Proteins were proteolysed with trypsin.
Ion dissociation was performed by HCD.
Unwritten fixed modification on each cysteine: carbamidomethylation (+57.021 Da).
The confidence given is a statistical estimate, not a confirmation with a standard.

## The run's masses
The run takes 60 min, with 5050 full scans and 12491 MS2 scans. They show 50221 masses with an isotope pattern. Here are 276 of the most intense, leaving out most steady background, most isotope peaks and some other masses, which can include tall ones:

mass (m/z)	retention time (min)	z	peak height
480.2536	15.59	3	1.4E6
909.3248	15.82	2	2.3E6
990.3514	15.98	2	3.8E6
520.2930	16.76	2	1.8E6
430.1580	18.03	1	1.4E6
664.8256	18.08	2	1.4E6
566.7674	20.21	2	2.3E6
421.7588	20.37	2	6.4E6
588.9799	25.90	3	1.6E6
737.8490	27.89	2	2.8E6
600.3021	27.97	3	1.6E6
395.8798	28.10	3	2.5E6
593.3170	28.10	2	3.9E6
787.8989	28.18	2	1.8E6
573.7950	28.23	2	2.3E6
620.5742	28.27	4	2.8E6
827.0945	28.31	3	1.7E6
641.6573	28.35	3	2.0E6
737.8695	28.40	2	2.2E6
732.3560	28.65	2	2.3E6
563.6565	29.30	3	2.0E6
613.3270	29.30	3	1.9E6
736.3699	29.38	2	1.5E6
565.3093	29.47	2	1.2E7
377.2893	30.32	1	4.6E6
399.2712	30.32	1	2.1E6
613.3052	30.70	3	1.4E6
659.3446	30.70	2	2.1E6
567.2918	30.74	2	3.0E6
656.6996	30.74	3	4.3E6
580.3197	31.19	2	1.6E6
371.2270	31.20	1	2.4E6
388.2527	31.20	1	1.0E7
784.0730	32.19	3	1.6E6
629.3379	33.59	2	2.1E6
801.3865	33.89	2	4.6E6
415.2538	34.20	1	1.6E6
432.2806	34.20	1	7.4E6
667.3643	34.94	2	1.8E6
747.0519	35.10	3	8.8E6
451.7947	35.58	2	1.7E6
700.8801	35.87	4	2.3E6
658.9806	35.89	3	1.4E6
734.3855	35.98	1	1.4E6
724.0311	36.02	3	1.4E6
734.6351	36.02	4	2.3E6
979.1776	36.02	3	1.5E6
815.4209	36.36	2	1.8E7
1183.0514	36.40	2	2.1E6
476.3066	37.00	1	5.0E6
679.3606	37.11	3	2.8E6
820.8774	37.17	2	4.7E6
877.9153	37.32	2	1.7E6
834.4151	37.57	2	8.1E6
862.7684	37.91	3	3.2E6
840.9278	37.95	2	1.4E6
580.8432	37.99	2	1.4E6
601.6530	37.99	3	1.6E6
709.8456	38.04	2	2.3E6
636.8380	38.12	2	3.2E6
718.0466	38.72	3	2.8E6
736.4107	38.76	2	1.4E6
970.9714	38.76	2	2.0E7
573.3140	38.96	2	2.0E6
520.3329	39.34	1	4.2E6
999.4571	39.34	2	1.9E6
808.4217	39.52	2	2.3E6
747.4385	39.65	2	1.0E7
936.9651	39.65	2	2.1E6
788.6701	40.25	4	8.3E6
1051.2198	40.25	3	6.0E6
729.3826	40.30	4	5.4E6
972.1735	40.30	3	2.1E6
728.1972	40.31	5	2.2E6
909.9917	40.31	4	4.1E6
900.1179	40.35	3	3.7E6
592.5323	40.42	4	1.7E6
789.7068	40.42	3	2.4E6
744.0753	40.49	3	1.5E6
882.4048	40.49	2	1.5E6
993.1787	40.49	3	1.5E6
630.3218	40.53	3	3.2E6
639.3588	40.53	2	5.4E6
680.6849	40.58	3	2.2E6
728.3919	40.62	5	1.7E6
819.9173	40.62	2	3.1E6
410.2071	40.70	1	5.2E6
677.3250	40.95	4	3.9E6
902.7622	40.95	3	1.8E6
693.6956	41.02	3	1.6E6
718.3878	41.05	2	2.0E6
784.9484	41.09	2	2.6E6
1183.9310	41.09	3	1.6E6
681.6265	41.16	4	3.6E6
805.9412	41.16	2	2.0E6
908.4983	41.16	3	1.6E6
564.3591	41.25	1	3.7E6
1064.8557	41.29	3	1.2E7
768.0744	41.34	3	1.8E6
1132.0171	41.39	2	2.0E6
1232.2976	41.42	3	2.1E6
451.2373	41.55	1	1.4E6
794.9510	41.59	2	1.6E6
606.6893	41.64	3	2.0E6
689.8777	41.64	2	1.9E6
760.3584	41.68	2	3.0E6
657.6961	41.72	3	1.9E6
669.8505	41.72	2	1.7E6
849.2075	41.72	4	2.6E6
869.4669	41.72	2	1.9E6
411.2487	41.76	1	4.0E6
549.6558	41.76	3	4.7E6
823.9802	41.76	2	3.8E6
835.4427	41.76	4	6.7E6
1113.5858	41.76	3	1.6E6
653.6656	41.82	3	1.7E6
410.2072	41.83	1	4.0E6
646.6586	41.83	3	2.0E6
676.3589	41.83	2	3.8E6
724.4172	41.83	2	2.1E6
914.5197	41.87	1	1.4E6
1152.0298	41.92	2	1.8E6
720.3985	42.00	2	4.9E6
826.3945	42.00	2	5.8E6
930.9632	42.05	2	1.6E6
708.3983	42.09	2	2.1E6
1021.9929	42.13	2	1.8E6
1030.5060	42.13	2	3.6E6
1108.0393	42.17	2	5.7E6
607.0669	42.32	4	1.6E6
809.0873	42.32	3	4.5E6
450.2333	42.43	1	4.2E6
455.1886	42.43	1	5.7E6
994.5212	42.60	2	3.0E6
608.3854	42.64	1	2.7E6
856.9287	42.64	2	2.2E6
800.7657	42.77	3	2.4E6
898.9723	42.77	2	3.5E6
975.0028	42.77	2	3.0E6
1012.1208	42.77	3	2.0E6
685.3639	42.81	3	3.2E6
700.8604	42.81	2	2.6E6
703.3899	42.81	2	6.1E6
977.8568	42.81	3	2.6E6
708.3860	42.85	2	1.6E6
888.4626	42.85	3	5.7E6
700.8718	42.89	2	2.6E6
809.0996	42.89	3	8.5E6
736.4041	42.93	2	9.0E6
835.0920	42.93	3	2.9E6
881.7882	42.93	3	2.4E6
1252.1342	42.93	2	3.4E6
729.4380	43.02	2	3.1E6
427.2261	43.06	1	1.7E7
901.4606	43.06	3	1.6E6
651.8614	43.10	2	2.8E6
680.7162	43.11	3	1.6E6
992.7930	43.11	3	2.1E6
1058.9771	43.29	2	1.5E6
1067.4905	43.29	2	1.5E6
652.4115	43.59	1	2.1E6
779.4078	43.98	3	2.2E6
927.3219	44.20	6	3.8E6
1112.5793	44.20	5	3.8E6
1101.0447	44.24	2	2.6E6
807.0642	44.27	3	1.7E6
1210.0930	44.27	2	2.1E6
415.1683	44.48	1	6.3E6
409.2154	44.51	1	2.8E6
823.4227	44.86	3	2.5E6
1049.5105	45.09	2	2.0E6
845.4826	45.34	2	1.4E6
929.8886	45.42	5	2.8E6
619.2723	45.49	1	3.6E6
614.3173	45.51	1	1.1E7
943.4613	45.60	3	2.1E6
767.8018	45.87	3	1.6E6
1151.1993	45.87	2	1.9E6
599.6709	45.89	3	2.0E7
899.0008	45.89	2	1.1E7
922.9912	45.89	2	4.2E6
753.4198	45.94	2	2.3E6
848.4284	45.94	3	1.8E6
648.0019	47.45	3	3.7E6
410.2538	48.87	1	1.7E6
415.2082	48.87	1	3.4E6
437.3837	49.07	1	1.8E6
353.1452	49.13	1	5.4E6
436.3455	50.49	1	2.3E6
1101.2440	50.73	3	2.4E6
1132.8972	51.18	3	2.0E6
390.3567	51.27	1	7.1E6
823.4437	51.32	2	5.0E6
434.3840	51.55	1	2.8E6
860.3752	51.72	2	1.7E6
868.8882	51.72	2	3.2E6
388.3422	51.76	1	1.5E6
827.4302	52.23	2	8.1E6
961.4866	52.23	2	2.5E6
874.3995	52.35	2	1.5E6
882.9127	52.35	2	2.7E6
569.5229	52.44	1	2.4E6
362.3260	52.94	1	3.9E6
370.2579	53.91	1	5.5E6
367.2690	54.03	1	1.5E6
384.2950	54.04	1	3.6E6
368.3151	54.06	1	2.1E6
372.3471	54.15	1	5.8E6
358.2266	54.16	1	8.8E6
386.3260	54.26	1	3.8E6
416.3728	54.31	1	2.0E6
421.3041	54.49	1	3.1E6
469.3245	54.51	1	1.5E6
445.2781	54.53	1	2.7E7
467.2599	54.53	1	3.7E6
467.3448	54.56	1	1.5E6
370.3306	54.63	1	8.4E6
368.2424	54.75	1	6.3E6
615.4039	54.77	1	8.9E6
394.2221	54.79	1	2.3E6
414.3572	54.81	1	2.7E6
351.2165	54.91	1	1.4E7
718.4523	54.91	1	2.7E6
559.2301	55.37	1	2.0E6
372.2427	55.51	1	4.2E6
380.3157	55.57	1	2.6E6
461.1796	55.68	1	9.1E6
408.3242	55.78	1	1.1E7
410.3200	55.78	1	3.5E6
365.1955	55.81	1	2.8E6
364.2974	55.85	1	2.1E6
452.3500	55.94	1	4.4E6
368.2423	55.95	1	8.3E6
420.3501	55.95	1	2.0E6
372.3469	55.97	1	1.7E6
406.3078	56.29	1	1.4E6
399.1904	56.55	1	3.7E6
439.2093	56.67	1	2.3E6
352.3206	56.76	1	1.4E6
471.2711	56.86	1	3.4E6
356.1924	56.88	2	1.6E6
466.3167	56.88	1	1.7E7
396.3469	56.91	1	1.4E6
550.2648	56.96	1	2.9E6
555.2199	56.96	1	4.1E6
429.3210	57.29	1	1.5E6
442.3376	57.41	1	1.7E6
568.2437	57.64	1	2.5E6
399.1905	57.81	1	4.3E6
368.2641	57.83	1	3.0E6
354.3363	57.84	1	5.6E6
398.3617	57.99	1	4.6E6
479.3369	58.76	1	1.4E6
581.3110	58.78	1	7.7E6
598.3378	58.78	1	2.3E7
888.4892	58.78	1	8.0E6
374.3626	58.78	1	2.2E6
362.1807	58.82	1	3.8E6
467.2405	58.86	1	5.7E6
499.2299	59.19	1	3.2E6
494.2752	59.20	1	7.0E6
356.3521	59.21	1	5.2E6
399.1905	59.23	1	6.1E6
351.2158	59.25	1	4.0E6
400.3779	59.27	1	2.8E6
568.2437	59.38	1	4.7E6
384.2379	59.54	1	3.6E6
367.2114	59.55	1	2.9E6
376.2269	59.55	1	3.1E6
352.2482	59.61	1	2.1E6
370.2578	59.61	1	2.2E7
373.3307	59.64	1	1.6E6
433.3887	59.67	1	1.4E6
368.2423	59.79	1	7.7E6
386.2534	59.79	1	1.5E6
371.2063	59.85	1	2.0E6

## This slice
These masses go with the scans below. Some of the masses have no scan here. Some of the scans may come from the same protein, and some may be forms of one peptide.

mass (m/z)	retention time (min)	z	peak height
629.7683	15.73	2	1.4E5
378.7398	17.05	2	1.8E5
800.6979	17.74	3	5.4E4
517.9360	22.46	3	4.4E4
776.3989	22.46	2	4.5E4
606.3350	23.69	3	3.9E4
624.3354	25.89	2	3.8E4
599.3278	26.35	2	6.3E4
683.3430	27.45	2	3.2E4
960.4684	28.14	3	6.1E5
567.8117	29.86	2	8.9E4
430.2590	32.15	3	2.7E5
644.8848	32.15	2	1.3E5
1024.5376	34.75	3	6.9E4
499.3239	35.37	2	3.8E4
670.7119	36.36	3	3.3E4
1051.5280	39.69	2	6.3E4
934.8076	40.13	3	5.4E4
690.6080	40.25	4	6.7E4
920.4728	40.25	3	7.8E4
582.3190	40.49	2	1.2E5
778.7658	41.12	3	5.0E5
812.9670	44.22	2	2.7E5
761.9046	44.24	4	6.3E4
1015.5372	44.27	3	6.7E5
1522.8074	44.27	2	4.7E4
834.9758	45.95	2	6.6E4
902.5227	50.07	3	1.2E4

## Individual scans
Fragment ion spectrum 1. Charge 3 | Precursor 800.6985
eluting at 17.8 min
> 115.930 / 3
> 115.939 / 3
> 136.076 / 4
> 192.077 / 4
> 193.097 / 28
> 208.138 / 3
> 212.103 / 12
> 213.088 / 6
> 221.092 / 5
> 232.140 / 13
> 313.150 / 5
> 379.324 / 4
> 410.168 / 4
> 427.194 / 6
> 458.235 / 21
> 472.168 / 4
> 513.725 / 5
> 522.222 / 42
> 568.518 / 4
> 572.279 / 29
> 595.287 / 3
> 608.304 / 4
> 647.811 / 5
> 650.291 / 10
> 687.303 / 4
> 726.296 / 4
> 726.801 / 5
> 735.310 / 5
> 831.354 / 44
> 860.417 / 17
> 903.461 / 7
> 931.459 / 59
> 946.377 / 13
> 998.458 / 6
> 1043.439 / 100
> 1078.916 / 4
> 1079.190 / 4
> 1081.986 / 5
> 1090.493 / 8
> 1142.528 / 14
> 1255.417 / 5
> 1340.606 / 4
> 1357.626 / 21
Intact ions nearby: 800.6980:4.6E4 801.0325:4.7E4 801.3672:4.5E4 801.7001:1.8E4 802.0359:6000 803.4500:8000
Rank 1: GYGESRPIAPNTNPDGSDNPEGR, confident
Assignments:
136.08	immonium Y
193.10	a(2)
212.10	int(PN)
213.09	int(PD)
221.09	b(2)
232.14	y(2)
313.15	int(PNT)
427.19	int(PNTN)
458.24	y(4)
472.17	int(PDGSD)
522.22	y(10)^2
572.28	y(5)
650.29	b(6)
687.30	y(6)
726.80	y(14)-17^2
735.31	y(14)^2
831.35	y(8)
860.42	b(8)
903.46	a(9)
931.46	b(9)
946.38	y(9)
1043.44	y(10)
1081.99	y(21)-17^2
1090.49	y(21)^2
1340.61	b(13)-17
1357.63	b(13)

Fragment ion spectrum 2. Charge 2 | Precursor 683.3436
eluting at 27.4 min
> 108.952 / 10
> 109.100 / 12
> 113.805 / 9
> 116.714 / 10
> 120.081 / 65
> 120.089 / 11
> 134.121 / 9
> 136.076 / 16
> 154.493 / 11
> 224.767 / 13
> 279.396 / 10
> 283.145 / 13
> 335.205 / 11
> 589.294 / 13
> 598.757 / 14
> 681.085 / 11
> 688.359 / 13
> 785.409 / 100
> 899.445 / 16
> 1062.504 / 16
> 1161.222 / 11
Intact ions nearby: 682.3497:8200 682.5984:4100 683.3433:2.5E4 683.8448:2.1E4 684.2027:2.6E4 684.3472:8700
Rank 1: VGFYNPVAQGGEK, probable
Assignments:
120.08	immonium F
136.08	immonium Y
589.29	y(6)
688.36	y(7)
785.41	y(8)
899.45	y(9)
1062.50	y(10)

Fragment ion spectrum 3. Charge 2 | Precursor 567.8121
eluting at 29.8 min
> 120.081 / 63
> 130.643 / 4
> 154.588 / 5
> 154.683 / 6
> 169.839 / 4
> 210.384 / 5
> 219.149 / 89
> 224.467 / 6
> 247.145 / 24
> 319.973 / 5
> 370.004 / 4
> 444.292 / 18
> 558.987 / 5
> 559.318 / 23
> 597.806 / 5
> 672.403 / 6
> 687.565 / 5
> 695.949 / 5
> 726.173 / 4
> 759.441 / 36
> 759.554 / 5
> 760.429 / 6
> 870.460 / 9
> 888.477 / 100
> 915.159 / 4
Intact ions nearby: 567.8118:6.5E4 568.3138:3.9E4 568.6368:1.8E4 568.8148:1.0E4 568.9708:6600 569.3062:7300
Rank 1: FVESIDVAVR, confident
Assignments:
120.08	immonium F
219.15	a(2)
247.15	b(2)
444.29	y(4)
559.32	y(5)
672.40	y(6)
759.44	y(7)
870.46	y(8)-18
888.48	y(8)

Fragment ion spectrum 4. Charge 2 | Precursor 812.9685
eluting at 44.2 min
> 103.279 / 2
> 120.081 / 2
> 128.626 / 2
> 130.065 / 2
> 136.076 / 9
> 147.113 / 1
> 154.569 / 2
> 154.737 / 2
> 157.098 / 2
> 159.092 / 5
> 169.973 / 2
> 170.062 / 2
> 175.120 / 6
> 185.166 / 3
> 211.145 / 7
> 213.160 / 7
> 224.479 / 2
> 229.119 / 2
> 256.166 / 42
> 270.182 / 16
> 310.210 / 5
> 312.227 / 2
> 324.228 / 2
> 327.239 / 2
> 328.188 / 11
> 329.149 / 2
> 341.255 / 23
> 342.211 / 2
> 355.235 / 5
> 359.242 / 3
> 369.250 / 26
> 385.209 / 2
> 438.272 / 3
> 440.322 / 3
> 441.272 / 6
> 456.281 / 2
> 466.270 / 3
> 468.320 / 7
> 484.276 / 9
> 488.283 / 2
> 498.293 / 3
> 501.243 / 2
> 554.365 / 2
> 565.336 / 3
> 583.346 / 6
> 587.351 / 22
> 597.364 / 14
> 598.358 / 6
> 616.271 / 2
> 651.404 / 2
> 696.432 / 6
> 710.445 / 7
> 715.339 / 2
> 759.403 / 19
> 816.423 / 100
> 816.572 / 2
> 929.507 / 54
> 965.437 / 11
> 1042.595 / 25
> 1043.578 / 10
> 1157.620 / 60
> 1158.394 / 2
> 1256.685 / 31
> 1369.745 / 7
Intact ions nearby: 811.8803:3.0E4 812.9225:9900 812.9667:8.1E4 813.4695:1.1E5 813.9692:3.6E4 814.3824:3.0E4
Rank 1: VGVLVDLIGGDVELAR, confident
Assignments:
157.10	b(2)
175.12	y(1)
185.17	int(VL-28)
213.16	int(VL)
229.12	int(DL)
256.17	b(3)
270.18	int(GVL)
312.23	int(VLV)
328.19	int(LVD)
329.15	int(GGDV)
341.26	a(4)
342.21	y(3)-17
359.24	y(3)
369.25	b(4)
440.32	a(5)
441.27	int(LVDL)
468.32	b(5)
488.28	y(4)
565.34	b(6)-18
583.35	b(6)
587.35	y(5)
696.43	b(7)
759.40	y(7)
816.42	y(8)
929.51	y(9)
1042.60	y(10)
1157.62	y(11)
1256.69	y(12)

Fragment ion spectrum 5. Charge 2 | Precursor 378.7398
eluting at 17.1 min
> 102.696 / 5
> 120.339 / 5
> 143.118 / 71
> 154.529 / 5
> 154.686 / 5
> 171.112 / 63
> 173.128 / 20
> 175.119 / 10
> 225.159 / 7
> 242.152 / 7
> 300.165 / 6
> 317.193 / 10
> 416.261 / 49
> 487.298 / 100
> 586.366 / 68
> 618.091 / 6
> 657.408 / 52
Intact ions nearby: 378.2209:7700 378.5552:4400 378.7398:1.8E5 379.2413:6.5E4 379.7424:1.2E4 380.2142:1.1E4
Rank 1: VAVAVAAR, confident
Assignments:
143.12	a(2)
171.11	b(2)
175.12	y(1)
242.15	int(AVA)
300.17	y(3)-17
317.19	y(3)
416.26	y(4)
487.30	y(5)
586.37	y(6)
657.41	y(7)

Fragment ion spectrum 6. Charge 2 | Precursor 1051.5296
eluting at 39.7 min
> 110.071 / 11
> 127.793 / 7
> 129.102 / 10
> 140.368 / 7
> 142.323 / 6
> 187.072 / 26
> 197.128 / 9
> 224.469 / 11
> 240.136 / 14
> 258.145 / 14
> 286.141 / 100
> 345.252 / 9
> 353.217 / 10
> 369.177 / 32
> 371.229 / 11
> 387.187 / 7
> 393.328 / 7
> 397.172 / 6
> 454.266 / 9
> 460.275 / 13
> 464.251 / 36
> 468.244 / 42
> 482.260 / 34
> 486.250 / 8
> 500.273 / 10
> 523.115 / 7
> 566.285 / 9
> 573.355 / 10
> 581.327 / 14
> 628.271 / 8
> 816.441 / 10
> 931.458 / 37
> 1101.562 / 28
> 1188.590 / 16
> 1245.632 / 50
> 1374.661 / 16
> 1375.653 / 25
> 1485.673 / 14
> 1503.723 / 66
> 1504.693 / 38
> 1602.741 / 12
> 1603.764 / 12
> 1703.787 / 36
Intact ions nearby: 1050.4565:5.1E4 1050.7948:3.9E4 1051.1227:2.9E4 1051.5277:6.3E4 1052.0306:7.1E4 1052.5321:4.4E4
Rank 1: EGVITVEEGSGLDNELDVVK, probable
Assignments:
129.10	y(1)-18
187.07	b(2)
258.15	a(3)
286.14	b(3)
345.25	y(3)
371.23	int(GVIT)
460.28	y(4)
482.26	b(5)-18
500.27	b(5)
573.36	y(5)
581.33	b(6)-18
816.44	y(7)
931.46	y(8)
1101.56	y(10)
1188.59	y(11)
1245.63	y(12)
1374.66	y(13)
1375.65	y(13) isotope
1503.72	y(14)

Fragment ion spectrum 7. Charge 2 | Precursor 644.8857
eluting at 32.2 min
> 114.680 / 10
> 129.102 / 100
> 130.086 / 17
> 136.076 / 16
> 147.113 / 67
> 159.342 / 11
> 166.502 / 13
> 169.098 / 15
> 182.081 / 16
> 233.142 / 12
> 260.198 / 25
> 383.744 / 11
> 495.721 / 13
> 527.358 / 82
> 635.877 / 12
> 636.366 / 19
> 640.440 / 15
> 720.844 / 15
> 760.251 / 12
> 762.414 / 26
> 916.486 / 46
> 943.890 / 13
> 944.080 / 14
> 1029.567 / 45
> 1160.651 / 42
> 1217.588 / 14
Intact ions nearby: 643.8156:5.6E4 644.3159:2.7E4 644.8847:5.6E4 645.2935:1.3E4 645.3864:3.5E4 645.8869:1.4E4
Rank 1: KGAGSFTLPGLLK, confident
Assignments:
129.10	y(1)-18
130.09	y(1)-17
147.11	y(1)
169.10	b(2)-17
260.20	y(2)
527.36	y(5)
635.88	prec-18^2
636.37	prec-17^2
640.44	y(6)
762.41	b(8)
916.49	b(10)
1029.57	b(11)
1160.65	y(12)

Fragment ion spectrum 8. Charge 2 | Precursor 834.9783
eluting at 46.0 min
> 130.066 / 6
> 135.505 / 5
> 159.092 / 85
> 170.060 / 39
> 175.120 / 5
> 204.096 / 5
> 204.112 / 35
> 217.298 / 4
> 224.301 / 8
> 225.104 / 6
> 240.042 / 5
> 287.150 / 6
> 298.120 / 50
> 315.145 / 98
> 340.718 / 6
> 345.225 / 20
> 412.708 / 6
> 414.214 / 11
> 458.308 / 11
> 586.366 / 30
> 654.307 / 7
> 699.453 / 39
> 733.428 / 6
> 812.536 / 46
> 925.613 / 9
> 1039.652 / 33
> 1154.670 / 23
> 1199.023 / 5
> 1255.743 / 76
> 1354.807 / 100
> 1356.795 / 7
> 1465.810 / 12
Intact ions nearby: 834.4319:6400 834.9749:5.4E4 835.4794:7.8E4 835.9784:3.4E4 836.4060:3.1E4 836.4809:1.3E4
Rank 1: WQVTDNLLLQLGLR, confident
Assignments:
159.09	immonium W
175.12	y(1)
287.15	a(2)
298.12	b(2)-17
315.15	b(2)
345.23	y(3)
414.21	b(3)
458.31	y(4)
586.37	y(5)
699.45	y(6)
733.43	y(13)-17^2
812.54	y(7)
925.61	y(8)
1039.65	y(9)
1255.74	y(11)
1354.81	y(12)

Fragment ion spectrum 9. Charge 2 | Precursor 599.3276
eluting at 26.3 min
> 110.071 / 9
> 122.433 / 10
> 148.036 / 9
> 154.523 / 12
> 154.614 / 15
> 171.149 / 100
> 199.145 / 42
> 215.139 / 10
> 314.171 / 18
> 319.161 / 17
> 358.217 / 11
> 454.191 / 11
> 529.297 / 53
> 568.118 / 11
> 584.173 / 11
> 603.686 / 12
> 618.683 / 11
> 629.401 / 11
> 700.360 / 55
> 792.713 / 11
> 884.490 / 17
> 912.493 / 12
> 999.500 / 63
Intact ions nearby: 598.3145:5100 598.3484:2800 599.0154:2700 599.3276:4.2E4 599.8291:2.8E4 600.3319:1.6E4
Rank 1: VVIADDEPLAR, unlikely
Assignments:
171.15	a(2)
199.15	b(2)
700.36	y(6)
999.50	y(9)

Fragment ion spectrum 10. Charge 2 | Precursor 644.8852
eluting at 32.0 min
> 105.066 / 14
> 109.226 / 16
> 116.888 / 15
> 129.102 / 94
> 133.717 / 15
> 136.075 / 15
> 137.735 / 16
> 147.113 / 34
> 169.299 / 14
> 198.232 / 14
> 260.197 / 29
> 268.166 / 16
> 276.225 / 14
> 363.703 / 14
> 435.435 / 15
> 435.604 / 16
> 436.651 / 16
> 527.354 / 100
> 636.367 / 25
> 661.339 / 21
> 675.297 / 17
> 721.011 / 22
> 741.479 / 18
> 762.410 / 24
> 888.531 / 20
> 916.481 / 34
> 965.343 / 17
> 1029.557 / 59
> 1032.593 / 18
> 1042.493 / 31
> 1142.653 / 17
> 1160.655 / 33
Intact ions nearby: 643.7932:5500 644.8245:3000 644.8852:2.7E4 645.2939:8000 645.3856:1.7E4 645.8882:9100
Same precursor as scan 7 and at about the same time. The peaks in common include scan 7's b(8), b(10), b(11), y(1), y(2), y(5) and y(12).
Rank 1: KGAGSFTLPGLLK, confident
Assignments:
129.10	y(1)-18
147.11	y(1)
260.20	y(2)
527.35	y(5)
636.37	prec-17^2
741.48	y(7)
762.41	b(8)
916.48	b(10)
1029.56	b(11)
1032.59	y(10)
1142.65	b(12)
1160.66	y(12)

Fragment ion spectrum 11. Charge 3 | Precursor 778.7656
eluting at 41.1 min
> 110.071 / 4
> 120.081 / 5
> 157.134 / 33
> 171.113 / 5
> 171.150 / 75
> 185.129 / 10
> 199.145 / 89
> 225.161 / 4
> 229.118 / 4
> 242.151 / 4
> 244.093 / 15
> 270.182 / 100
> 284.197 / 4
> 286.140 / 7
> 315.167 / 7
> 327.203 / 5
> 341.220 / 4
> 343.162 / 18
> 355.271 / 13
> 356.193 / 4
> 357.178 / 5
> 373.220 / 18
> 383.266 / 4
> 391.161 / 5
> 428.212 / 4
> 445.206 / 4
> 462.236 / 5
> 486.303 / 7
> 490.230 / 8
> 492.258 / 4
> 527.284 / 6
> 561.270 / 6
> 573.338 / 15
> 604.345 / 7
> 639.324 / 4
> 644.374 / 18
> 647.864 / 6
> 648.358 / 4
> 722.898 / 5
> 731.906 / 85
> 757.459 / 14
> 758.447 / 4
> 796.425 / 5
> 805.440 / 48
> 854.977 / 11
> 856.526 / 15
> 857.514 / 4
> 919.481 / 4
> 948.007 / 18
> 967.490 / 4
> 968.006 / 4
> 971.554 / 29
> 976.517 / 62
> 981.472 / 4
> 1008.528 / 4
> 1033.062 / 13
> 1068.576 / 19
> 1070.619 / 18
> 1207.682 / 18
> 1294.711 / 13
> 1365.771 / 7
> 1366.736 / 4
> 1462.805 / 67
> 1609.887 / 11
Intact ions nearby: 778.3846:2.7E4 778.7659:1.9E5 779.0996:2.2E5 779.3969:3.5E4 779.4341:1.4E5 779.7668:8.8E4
Rank 1: VVAIGGEVFPASHVDVLASLPTR, confident
Assignments:
110.07	immonium H
120.08	immonium F
157.13	int(AI-28)
171.11	int(VA)
171.15	a(2)
185.13	int(AI)
199.15	b(2)
229.12	int(EV)
242.15	int(AIG)
244.09	int(GGE)
270.18	b(3)
284.20	int(VAI)
286.14	int(GEV)
341.22	int(VAIG)
343.16	int(GGEV)
355.27	a(4)
356.19	y(3)-17
357.18	int(IGGE)
373.22	y(3)
383.27	b(4)
486.30	y(4)
492.26	int(PASHV)
573.34	y(5)
604.35	y(11)^2
644.37	y(6)
647.86	y(12)^2
722.90	y(14)-18^2
731.91	y(14)^2
757.46	y(7)
805.44	y(15)^2
854.98	y(16)^2
856.53	y(8)
948.01	y(18)^2
968.01	y(19)-17^2
971.55	y(9)
976.52	y(19)^2
1033.06	y(20)^2
1068.58	y(21)^2
1070.62	y(10)
1207.68	y(11)
1294.71	y(12)
1462.81	y(14)
1609.89	y(15)

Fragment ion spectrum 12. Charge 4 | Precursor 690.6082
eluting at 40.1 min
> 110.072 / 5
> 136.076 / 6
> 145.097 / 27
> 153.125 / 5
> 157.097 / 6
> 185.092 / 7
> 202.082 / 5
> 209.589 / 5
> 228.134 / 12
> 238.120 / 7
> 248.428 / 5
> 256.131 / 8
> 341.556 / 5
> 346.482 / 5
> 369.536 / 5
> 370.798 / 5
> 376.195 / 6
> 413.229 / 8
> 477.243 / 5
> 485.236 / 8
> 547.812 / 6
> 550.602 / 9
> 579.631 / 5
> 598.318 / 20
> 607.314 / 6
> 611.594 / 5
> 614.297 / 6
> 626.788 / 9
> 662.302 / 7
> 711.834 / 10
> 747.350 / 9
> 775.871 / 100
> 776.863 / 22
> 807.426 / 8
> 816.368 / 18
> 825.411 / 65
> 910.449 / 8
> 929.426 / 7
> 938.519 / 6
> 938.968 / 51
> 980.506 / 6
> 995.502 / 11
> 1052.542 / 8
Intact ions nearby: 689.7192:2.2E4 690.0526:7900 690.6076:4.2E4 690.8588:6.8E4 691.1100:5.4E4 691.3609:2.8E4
Rank 1: TAPSATGAILGGIVGAVAGHEISDHTGGSR, probable
Assignments:
110.07	immonium H
145.10	a(2)
157.10	int(VG)
185.09	int(PS)
202.08	int(GGS)
228.13	int(LGG)
238.12	int(APS-18)
256.13	int(APS)
376.20	y(4)
477.24	y(5)
485.24	int(PSATGA)
550.60	y(17)^3
607.31	y(19)^3
614.30	y(6)
626.79	y(12)^2
662.30	y(13)^2
711.83	y(14)^2
747.35	y(15)^2
775.87	y(16)^2
816.37	y(8)
825.41	y(17)^2
910.45	y(19)^2
929.43	y(9)
938.97	y(20)^2
995.50	y(21)^2

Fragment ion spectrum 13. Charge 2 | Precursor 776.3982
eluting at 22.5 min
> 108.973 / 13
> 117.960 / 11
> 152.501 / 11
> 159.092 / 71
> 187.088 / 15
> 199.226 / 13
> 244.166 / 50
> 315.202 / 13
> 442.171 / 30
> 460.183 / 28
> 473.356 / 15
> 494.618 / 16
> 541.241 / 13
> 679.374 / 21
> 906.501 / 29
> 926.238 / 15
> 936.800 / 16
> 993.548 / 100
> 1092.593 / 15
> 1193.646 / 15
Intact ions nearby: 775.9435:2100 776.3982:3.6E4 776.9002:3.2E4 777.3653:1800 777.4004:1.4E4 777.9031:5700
Rank 1: GDWTVSAGVHQVAPK, probable
Assignments:
159.09	immonium W
244.17	y(2)
315.20	y(3)
442.17	b(4)-18
460.18	b(4)
541.24	b(5)-18
906.50	y(9)
993.55	y(10)
1193.65	y(12)

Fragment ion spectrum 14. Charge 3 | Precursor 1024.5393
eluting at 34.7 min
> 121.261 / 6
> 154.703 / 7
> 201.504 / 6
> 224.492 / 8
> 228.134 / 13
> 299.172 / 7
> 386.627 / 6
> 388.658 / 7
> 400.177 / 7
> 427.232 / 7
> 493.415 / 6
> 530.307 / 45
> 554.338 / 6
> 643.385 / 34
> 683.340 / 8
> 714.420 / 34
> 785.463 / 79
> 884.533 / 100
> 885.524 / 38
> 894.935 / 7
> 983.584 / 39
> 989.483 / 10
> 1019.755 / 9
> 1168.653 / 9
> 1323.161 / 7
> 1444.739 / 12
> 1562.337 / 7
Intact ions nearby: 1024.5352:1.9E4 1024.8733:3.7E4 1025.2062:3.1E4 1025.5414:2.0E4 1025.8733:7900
Rank 1: LNAQQQVQNHAVLTNEDGQVVAAIGLQGR, probable
Assignments:
228.13	b(2)
299.17	b(3)
427.23	b(4)
530.31	y(5)
643.39	y(6)
683.34	b(6)
714.42	y(7)
785.46	y(8)
884.53	y(9)
894.94	b(16)^2
983.58	y(10)
1444.74	b(13)

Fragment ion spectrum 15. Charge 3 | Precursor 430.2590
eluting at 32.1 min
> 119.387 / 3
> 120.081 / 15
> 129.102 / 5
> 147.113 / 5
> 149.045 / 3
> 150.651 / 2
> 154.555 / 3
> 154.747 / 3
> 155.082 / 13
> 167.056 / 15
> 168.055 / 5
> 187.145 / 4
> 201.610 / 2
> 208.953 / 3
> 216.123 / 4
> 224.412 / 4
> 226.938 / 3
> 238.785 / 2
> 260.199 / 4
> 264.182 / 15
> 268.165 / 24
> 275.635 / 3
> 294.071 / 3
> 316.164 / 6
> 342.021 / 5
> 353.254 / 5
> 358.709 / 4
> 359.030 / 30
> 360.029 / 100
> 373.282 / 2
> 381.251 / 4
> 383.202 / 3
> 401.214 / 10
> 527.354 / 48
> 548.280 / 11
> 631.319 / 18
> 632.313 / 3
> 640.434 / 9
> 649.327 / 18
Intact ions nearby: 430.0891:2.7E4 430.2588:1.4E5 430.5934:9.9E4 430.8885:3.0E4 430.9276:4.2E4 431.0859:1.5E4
The same neutral mass as scan 10, at another charge and at about the same time. The peaks in common include that scan's y(1), y(2) and y(5).
Rank 1: KGAGSFTLPGLLK, confident
Assignments:
120.08	b(3)-18^2
129.10	y(1)-18
147.11	y(1)
155.08	int(PG)
187.15	y(3)^2
260.20	y(2)
264.18	y(5)^2
268.17	int(LPG)
316.16	b(7)-18^2
373.28	y(3)
381.25	int(LPGL)
383.20	b(5)-18
401.21	b(5)
527.35	y(5)
548.28	b(6)
631.32	b(7)-18
632.31	b(7)-17
640.43	y(6)
649.33	b(7)

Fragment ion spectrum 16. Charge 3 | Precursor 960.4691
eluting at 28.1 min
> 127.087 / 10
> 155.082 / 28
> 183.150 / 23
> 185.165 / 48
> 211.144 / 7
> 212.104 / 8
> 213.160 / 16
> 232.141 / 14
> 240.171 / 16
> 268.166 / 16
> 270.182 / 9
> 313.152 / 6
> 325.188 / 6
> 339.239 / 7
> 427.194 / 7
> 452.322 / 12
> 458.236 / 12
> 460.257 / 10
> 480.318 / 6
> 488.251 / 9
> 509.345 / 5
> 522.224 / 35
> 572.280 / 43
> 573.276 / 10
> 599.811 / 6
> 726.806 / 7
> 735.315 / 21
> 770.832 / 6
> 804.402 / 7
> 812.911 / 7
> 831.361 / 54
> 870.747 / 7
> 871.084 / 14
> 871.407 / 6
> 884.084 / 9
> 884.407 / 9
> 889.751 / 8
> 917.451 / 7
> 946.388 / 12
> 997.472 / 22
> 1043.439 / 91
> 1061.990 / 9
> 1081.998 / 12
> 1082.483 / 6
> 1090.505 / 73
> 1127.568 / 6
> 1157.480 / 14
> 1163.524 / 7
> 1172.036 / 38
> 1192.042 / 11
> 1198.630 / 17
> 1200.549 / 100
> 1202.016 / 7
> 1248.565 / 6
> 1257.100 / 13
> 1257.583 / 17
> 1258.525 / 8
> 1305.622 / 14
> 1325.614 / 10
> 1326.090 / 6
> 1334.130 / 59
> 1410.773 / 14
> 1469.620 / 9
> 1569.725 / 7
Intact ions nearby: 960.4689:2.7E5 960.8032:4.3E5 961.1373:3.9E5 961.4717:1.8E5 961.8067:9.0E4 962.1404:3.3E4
Compared with scan 1, this peptide measures about 479.31 Da heavier. The peaks in common include scan 1's y(4), y(5), y(8), y(9), y(10), y(10)^2, y(14)^2 and y(21)^2. Shifted by that mass: scan 1's b(9) to 1410.77 (b(14) here).
Rank 1: LVGPIGYGESRPIAPNTNPDGSDNPEGR, confident
Assignments:
127.09	int(GP-28)
155.08	int(GP)
183.15	int(PI-28)
185.17	a(2)
211.14	int(PI)
212.10	int(PN)
213.16	b(2)
232.14	y(2)
268.17	int(GPI)
270.18	b(3)
313.15	int(PNT)
325.19	int(GPIG)
427.19	int(PNTN)
452.32	a(5)
458.24	y(4)
480.32	b(5)
488.25	int(PIGYG)
522.22	y(10)^2
572.28	y(5)
726.81	y(14)-17^2
735.32	y(14)^2
770.83	y(15)^2
831.36	y(8)
870.75	y(25)^3
871.08	y(25)^3 isotope
889.75	y(26)^3
946.39	y(9)
997.47	y(19)^2
1043.44	y(10)
1061.99	y(20)^2
1082.00	y(21)-17^2
1090.51	y(21)^2
1157.48	y(11)
1163.52	y(22)-17^2
1172.04	y(22)^2
1192.04	y(23)-17^2
1200.55	y(23)^2
1248.57	y(24)-17^2
1257.10	y(24)^2
1258.53	y(12)
1305.62	y(25)^2
1325.61	y(26)-17^2
1334.13	y(26)^2
1410.77	b(14)
1469.62	y(14)

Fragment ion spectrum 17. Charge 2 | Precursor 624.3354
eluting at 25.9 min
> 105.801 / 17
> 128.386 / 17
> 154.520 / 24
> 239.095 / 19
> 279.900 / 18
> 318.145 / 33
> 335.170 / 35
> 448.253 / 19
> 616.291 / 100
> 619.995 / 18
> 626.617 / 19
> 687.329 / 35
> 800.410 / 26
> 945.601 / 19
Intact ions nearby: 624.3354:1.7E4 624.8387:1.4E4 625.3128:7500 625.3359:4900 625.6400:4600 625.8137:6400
Rank 1: SAAGELSALFGPK, probable
Assignments:
448.25	y(4)
616.29	b(7)
687.33	b(8)
800.41	b(9)

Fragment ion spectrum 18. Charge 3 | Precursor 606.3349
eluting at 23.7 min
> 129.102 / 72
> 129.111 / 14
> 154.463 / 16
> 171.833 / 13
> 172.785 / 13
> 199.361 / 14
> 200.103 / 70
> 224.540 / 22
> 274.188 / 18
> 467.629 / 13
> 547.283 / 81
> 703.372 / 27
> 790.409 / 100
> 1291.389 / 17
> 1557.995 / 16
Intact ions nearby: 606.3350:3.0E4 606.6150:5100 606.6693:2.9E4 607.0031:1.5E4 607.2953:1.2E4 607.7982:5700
Rank 1: AQFVKPVTGVSGVSGEVR, probable
Assignments:
200.10	b(2)
274.19	y(2)
547.28	y(5)
703.37	y(7)
790.41	y(8)

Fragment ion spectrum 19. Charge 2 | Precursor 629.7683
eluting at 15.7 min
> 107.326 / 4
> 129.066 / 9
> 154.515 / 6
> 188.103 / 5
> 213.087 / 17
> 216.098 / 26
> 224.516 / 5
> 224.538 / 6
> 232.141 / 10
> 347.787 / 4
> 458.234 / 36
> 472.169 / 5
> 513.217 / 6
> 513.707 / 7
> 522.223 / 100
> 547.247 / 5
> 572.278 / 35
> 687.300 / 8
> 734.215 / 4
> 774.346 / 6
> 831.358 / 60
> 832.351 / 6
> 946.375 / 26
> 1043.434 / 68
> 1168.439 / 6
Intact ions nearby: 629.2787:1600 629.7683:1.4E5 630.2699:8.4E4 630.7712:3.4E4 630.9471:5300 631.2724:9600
Compared with scan 1, the neutral mass is about 1141.55 Da lighter. The peaks in common include scan 1's y(2), y(4), y(5), y(6), y(8), y(9), y(10) and y(10)^2.
Rank 1: TNPDGSDNPEGR, confident
Assignments:
188.10	a(2)
213.09	int(PD)
216.10	b(2)
232.14	y(2)
458.23	y(4)
472.17	int(PDGSD)
513.22	y(10)-18^2
513.71	y(10)-17^2
522.22	y(10)^2
572.28	y(5)
687.30	y(6)
774.35	y(7)
831.36	y(8)
946.38	y(9)
1043.43	y(10)

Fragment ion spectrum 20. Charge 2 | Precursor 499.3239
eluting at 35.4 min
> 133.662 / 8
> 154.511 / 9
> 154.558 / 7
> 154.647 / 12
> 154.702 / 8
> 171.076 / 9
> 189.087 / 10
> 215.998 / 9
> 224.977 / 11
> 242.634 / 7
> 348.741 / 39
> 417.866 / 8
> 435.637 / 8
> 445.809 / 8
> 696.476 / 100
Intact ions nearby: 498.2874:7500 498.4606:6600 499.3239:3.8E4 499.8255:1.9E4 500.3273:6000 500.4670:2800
Rank 1: STLPVLVIR, possible
Assignments:
171.08	b(2)-18
189.09	b(2)
348.74	y(6)^2
696.48	y(6)

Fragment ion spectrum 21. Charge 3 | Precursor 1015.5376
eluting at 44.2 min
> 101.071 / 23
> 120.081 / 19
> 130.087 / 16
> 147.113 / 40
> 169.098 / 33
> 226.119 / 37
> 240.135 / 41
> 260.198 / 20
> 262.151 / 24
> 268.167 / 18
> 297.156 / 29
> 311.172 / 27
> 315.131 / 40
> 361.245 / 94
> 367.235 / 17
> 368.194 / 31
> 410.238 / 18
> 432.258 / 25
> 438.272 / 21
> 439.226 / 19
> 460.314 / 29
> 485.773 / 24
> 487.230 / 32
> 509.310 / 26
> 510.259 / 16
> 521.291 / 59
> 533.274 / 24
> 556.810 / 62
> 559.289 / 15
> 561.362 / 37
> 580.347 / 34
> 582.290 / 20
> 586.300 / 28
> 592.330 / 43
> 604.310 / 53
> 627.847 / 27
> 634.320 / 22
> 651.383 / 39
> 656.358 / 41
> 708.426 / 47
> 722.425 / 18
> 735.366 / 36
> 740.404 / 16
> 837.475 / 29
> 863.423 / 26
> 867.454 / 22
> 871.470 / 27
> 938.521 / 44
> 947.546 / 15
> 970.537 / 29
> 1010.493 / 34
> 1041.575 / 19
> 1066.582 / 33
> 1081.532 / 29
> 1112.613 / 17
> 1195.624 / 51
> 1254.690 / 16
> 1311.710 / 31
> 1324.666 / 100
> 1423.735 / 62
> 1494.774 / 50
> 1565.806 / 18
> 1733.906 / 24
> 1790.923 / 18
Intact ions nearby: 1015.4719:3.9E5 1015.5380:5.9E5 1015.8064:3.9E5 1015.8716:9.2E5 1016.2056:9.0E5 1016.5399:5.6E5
Rank 1: FGVSAAAPVAVAAAAGPAAAVEEQTEFTVTLK, confident
Assignments:
101.07	immonium Q
120.08	immonium F
130.09	y(1)-17
147.11	y(1)
169.10	int(AP)
226.12	int(AGP)
240.14	int(AAP)
260.20	y(2)
268.17	int(APV)
297.16	int(AAGP)
311.17	int(AAAP)
361.25	y(3)
367.24	int(PVAV)
410.24	y(7)-18^2
438.27	int(PVAVA)
460.31	y(4)
509.31	int(PVAVAA)
533.27	b(6)
561.36	y(5)
586.30	b(7)-18
604.31	b(7)
708.43	y(6)
837.48	y(7)
867.45	y(16)^2
871.47	b(10)
938.52	y(8)
970.54	b(11)
1041.58	b(12)
1066.58	y(9)
1112.61	b(13)
1195.62	y(10)
1254.69	b(15)
1311.71	b(16)
1324.67	y(11)
1423.74	y(12)
1494.77	y(13)
1565.81	y(14)
1733.91	y(16)
1790.92	y(17)

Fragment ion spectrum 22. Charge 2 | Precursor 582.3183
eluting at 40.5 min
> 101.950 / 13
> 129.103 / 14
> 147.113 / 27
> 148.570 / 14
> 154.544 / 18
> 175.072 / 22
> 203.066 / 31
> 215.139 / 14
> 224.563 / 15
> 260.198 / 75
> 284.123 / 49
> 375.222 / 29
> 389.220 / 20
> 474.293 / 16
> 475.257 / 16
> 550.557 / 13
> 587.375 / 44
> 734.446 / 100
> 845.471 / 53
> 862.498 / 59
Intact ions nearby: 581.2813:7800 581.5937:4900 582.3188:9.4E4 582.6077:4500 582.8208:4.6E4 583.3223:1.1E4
Rank 1: DSVQFLVDIK, confident
Assignments:
129.10	y(1)-18
147.11	y(1)
175.07	a(2)
203.07	b(2)
260.20	y(2)
284.12	b(3)-18
375.22	y(3)
389.22	int(QFL)
474.29	y(4)
475.26	int(FLVD)
587.38	y(5)
734.45	y(6)
845.47	y(7)-17
862.50	y(7)

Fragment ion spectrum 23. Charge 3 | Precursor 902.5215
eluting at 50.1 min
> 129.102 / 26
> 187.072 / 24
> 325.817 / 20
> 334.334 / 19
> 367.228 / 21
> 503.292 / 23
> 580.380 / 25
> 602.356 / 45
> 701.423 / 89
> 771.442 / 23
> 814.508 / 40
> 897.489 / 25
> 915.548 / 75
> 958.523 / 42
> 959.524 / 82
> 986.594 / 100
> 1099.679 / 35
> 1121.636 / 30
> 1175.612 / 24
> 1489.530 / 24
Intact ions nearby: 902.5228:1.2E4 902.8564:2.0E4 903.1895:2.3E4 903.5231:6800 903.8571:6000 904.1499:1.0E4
Rank 1: AGKPLLIVAEEVEGEALATLVVNTIR, probable
Assignments:
187.07	int(EG)
503.29	y(4)
580.38	b(6)
602.36	y(5)
701.42	y(6)
814.51	y(7)
915.55	y(8)
986.59	y(9)
1099.68	y(10)
1121.64	b(11)

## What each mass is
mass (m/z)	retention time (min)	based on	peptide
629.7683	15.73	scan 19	TNPDGSDNPEGR
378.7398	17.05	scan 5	VAVAVAAR
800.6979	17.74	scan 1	GYGESRPIAPNTNPDGSDNPEGR
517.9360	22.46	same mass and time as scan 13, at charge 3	GDWTVSAGVHQVAPK
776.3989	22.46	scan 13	GDWTVSAGVHQVAPK
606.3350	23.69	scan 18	AQFVKPVTGVSGVSGEVR
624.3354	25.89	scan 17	SAAGELSALFGPK
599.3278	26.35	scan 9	VVIADDEPLAR (only a guess)
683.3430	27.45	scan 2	VGFYNPVAQGGEK
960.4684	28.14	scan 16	LVGPIGYGESRPIAPNTNPDGSDNPEGR
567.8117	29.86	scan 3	FVESIDVAVR
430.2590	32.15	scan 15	KGAGSFTLPGLLK
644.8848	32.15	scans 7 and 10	KGAGSFTLPGLLK
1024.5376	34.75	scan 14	LNAQQQVQNHAVLTNEDGQVVAAIGLQGR
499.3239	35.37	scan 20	STLPVLVIR (uncertain)
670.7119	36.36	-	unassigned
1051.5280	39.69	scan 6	EGVITVEEGSGLDNELDVVK
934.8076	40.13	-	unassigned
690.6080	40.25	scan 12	TAPSATGAILGGIVGAVAGHEISDHTGGSR
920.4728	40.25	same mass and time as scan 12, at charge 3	TAPSATGAILGGIVGAVAGHEISDHTGGSR
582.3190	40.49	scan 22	DSVQFLVDIK
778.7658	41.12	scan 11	VVAIGGEVFPASHVDVLASLPTR
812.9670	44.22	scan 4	VGVLVDLIGGDVELAR
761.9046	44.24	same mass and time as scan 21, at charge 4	FGVSAAAPVAVAAAAGPAAAVEEQTEFTVTLK
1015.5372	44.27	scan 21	FGVSAAAPVAVAAAAGPAAAVEEQTEFTVTLK
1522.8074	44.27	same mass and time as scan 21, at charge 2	FGVSAAAPVAVAAAAGPAAAVEEQTEFTVTLK
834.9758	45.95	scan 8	WQVTDNLLLQLGLR
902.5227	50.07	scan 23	AGKPLLIVAEEVEGEALATLVVNTIR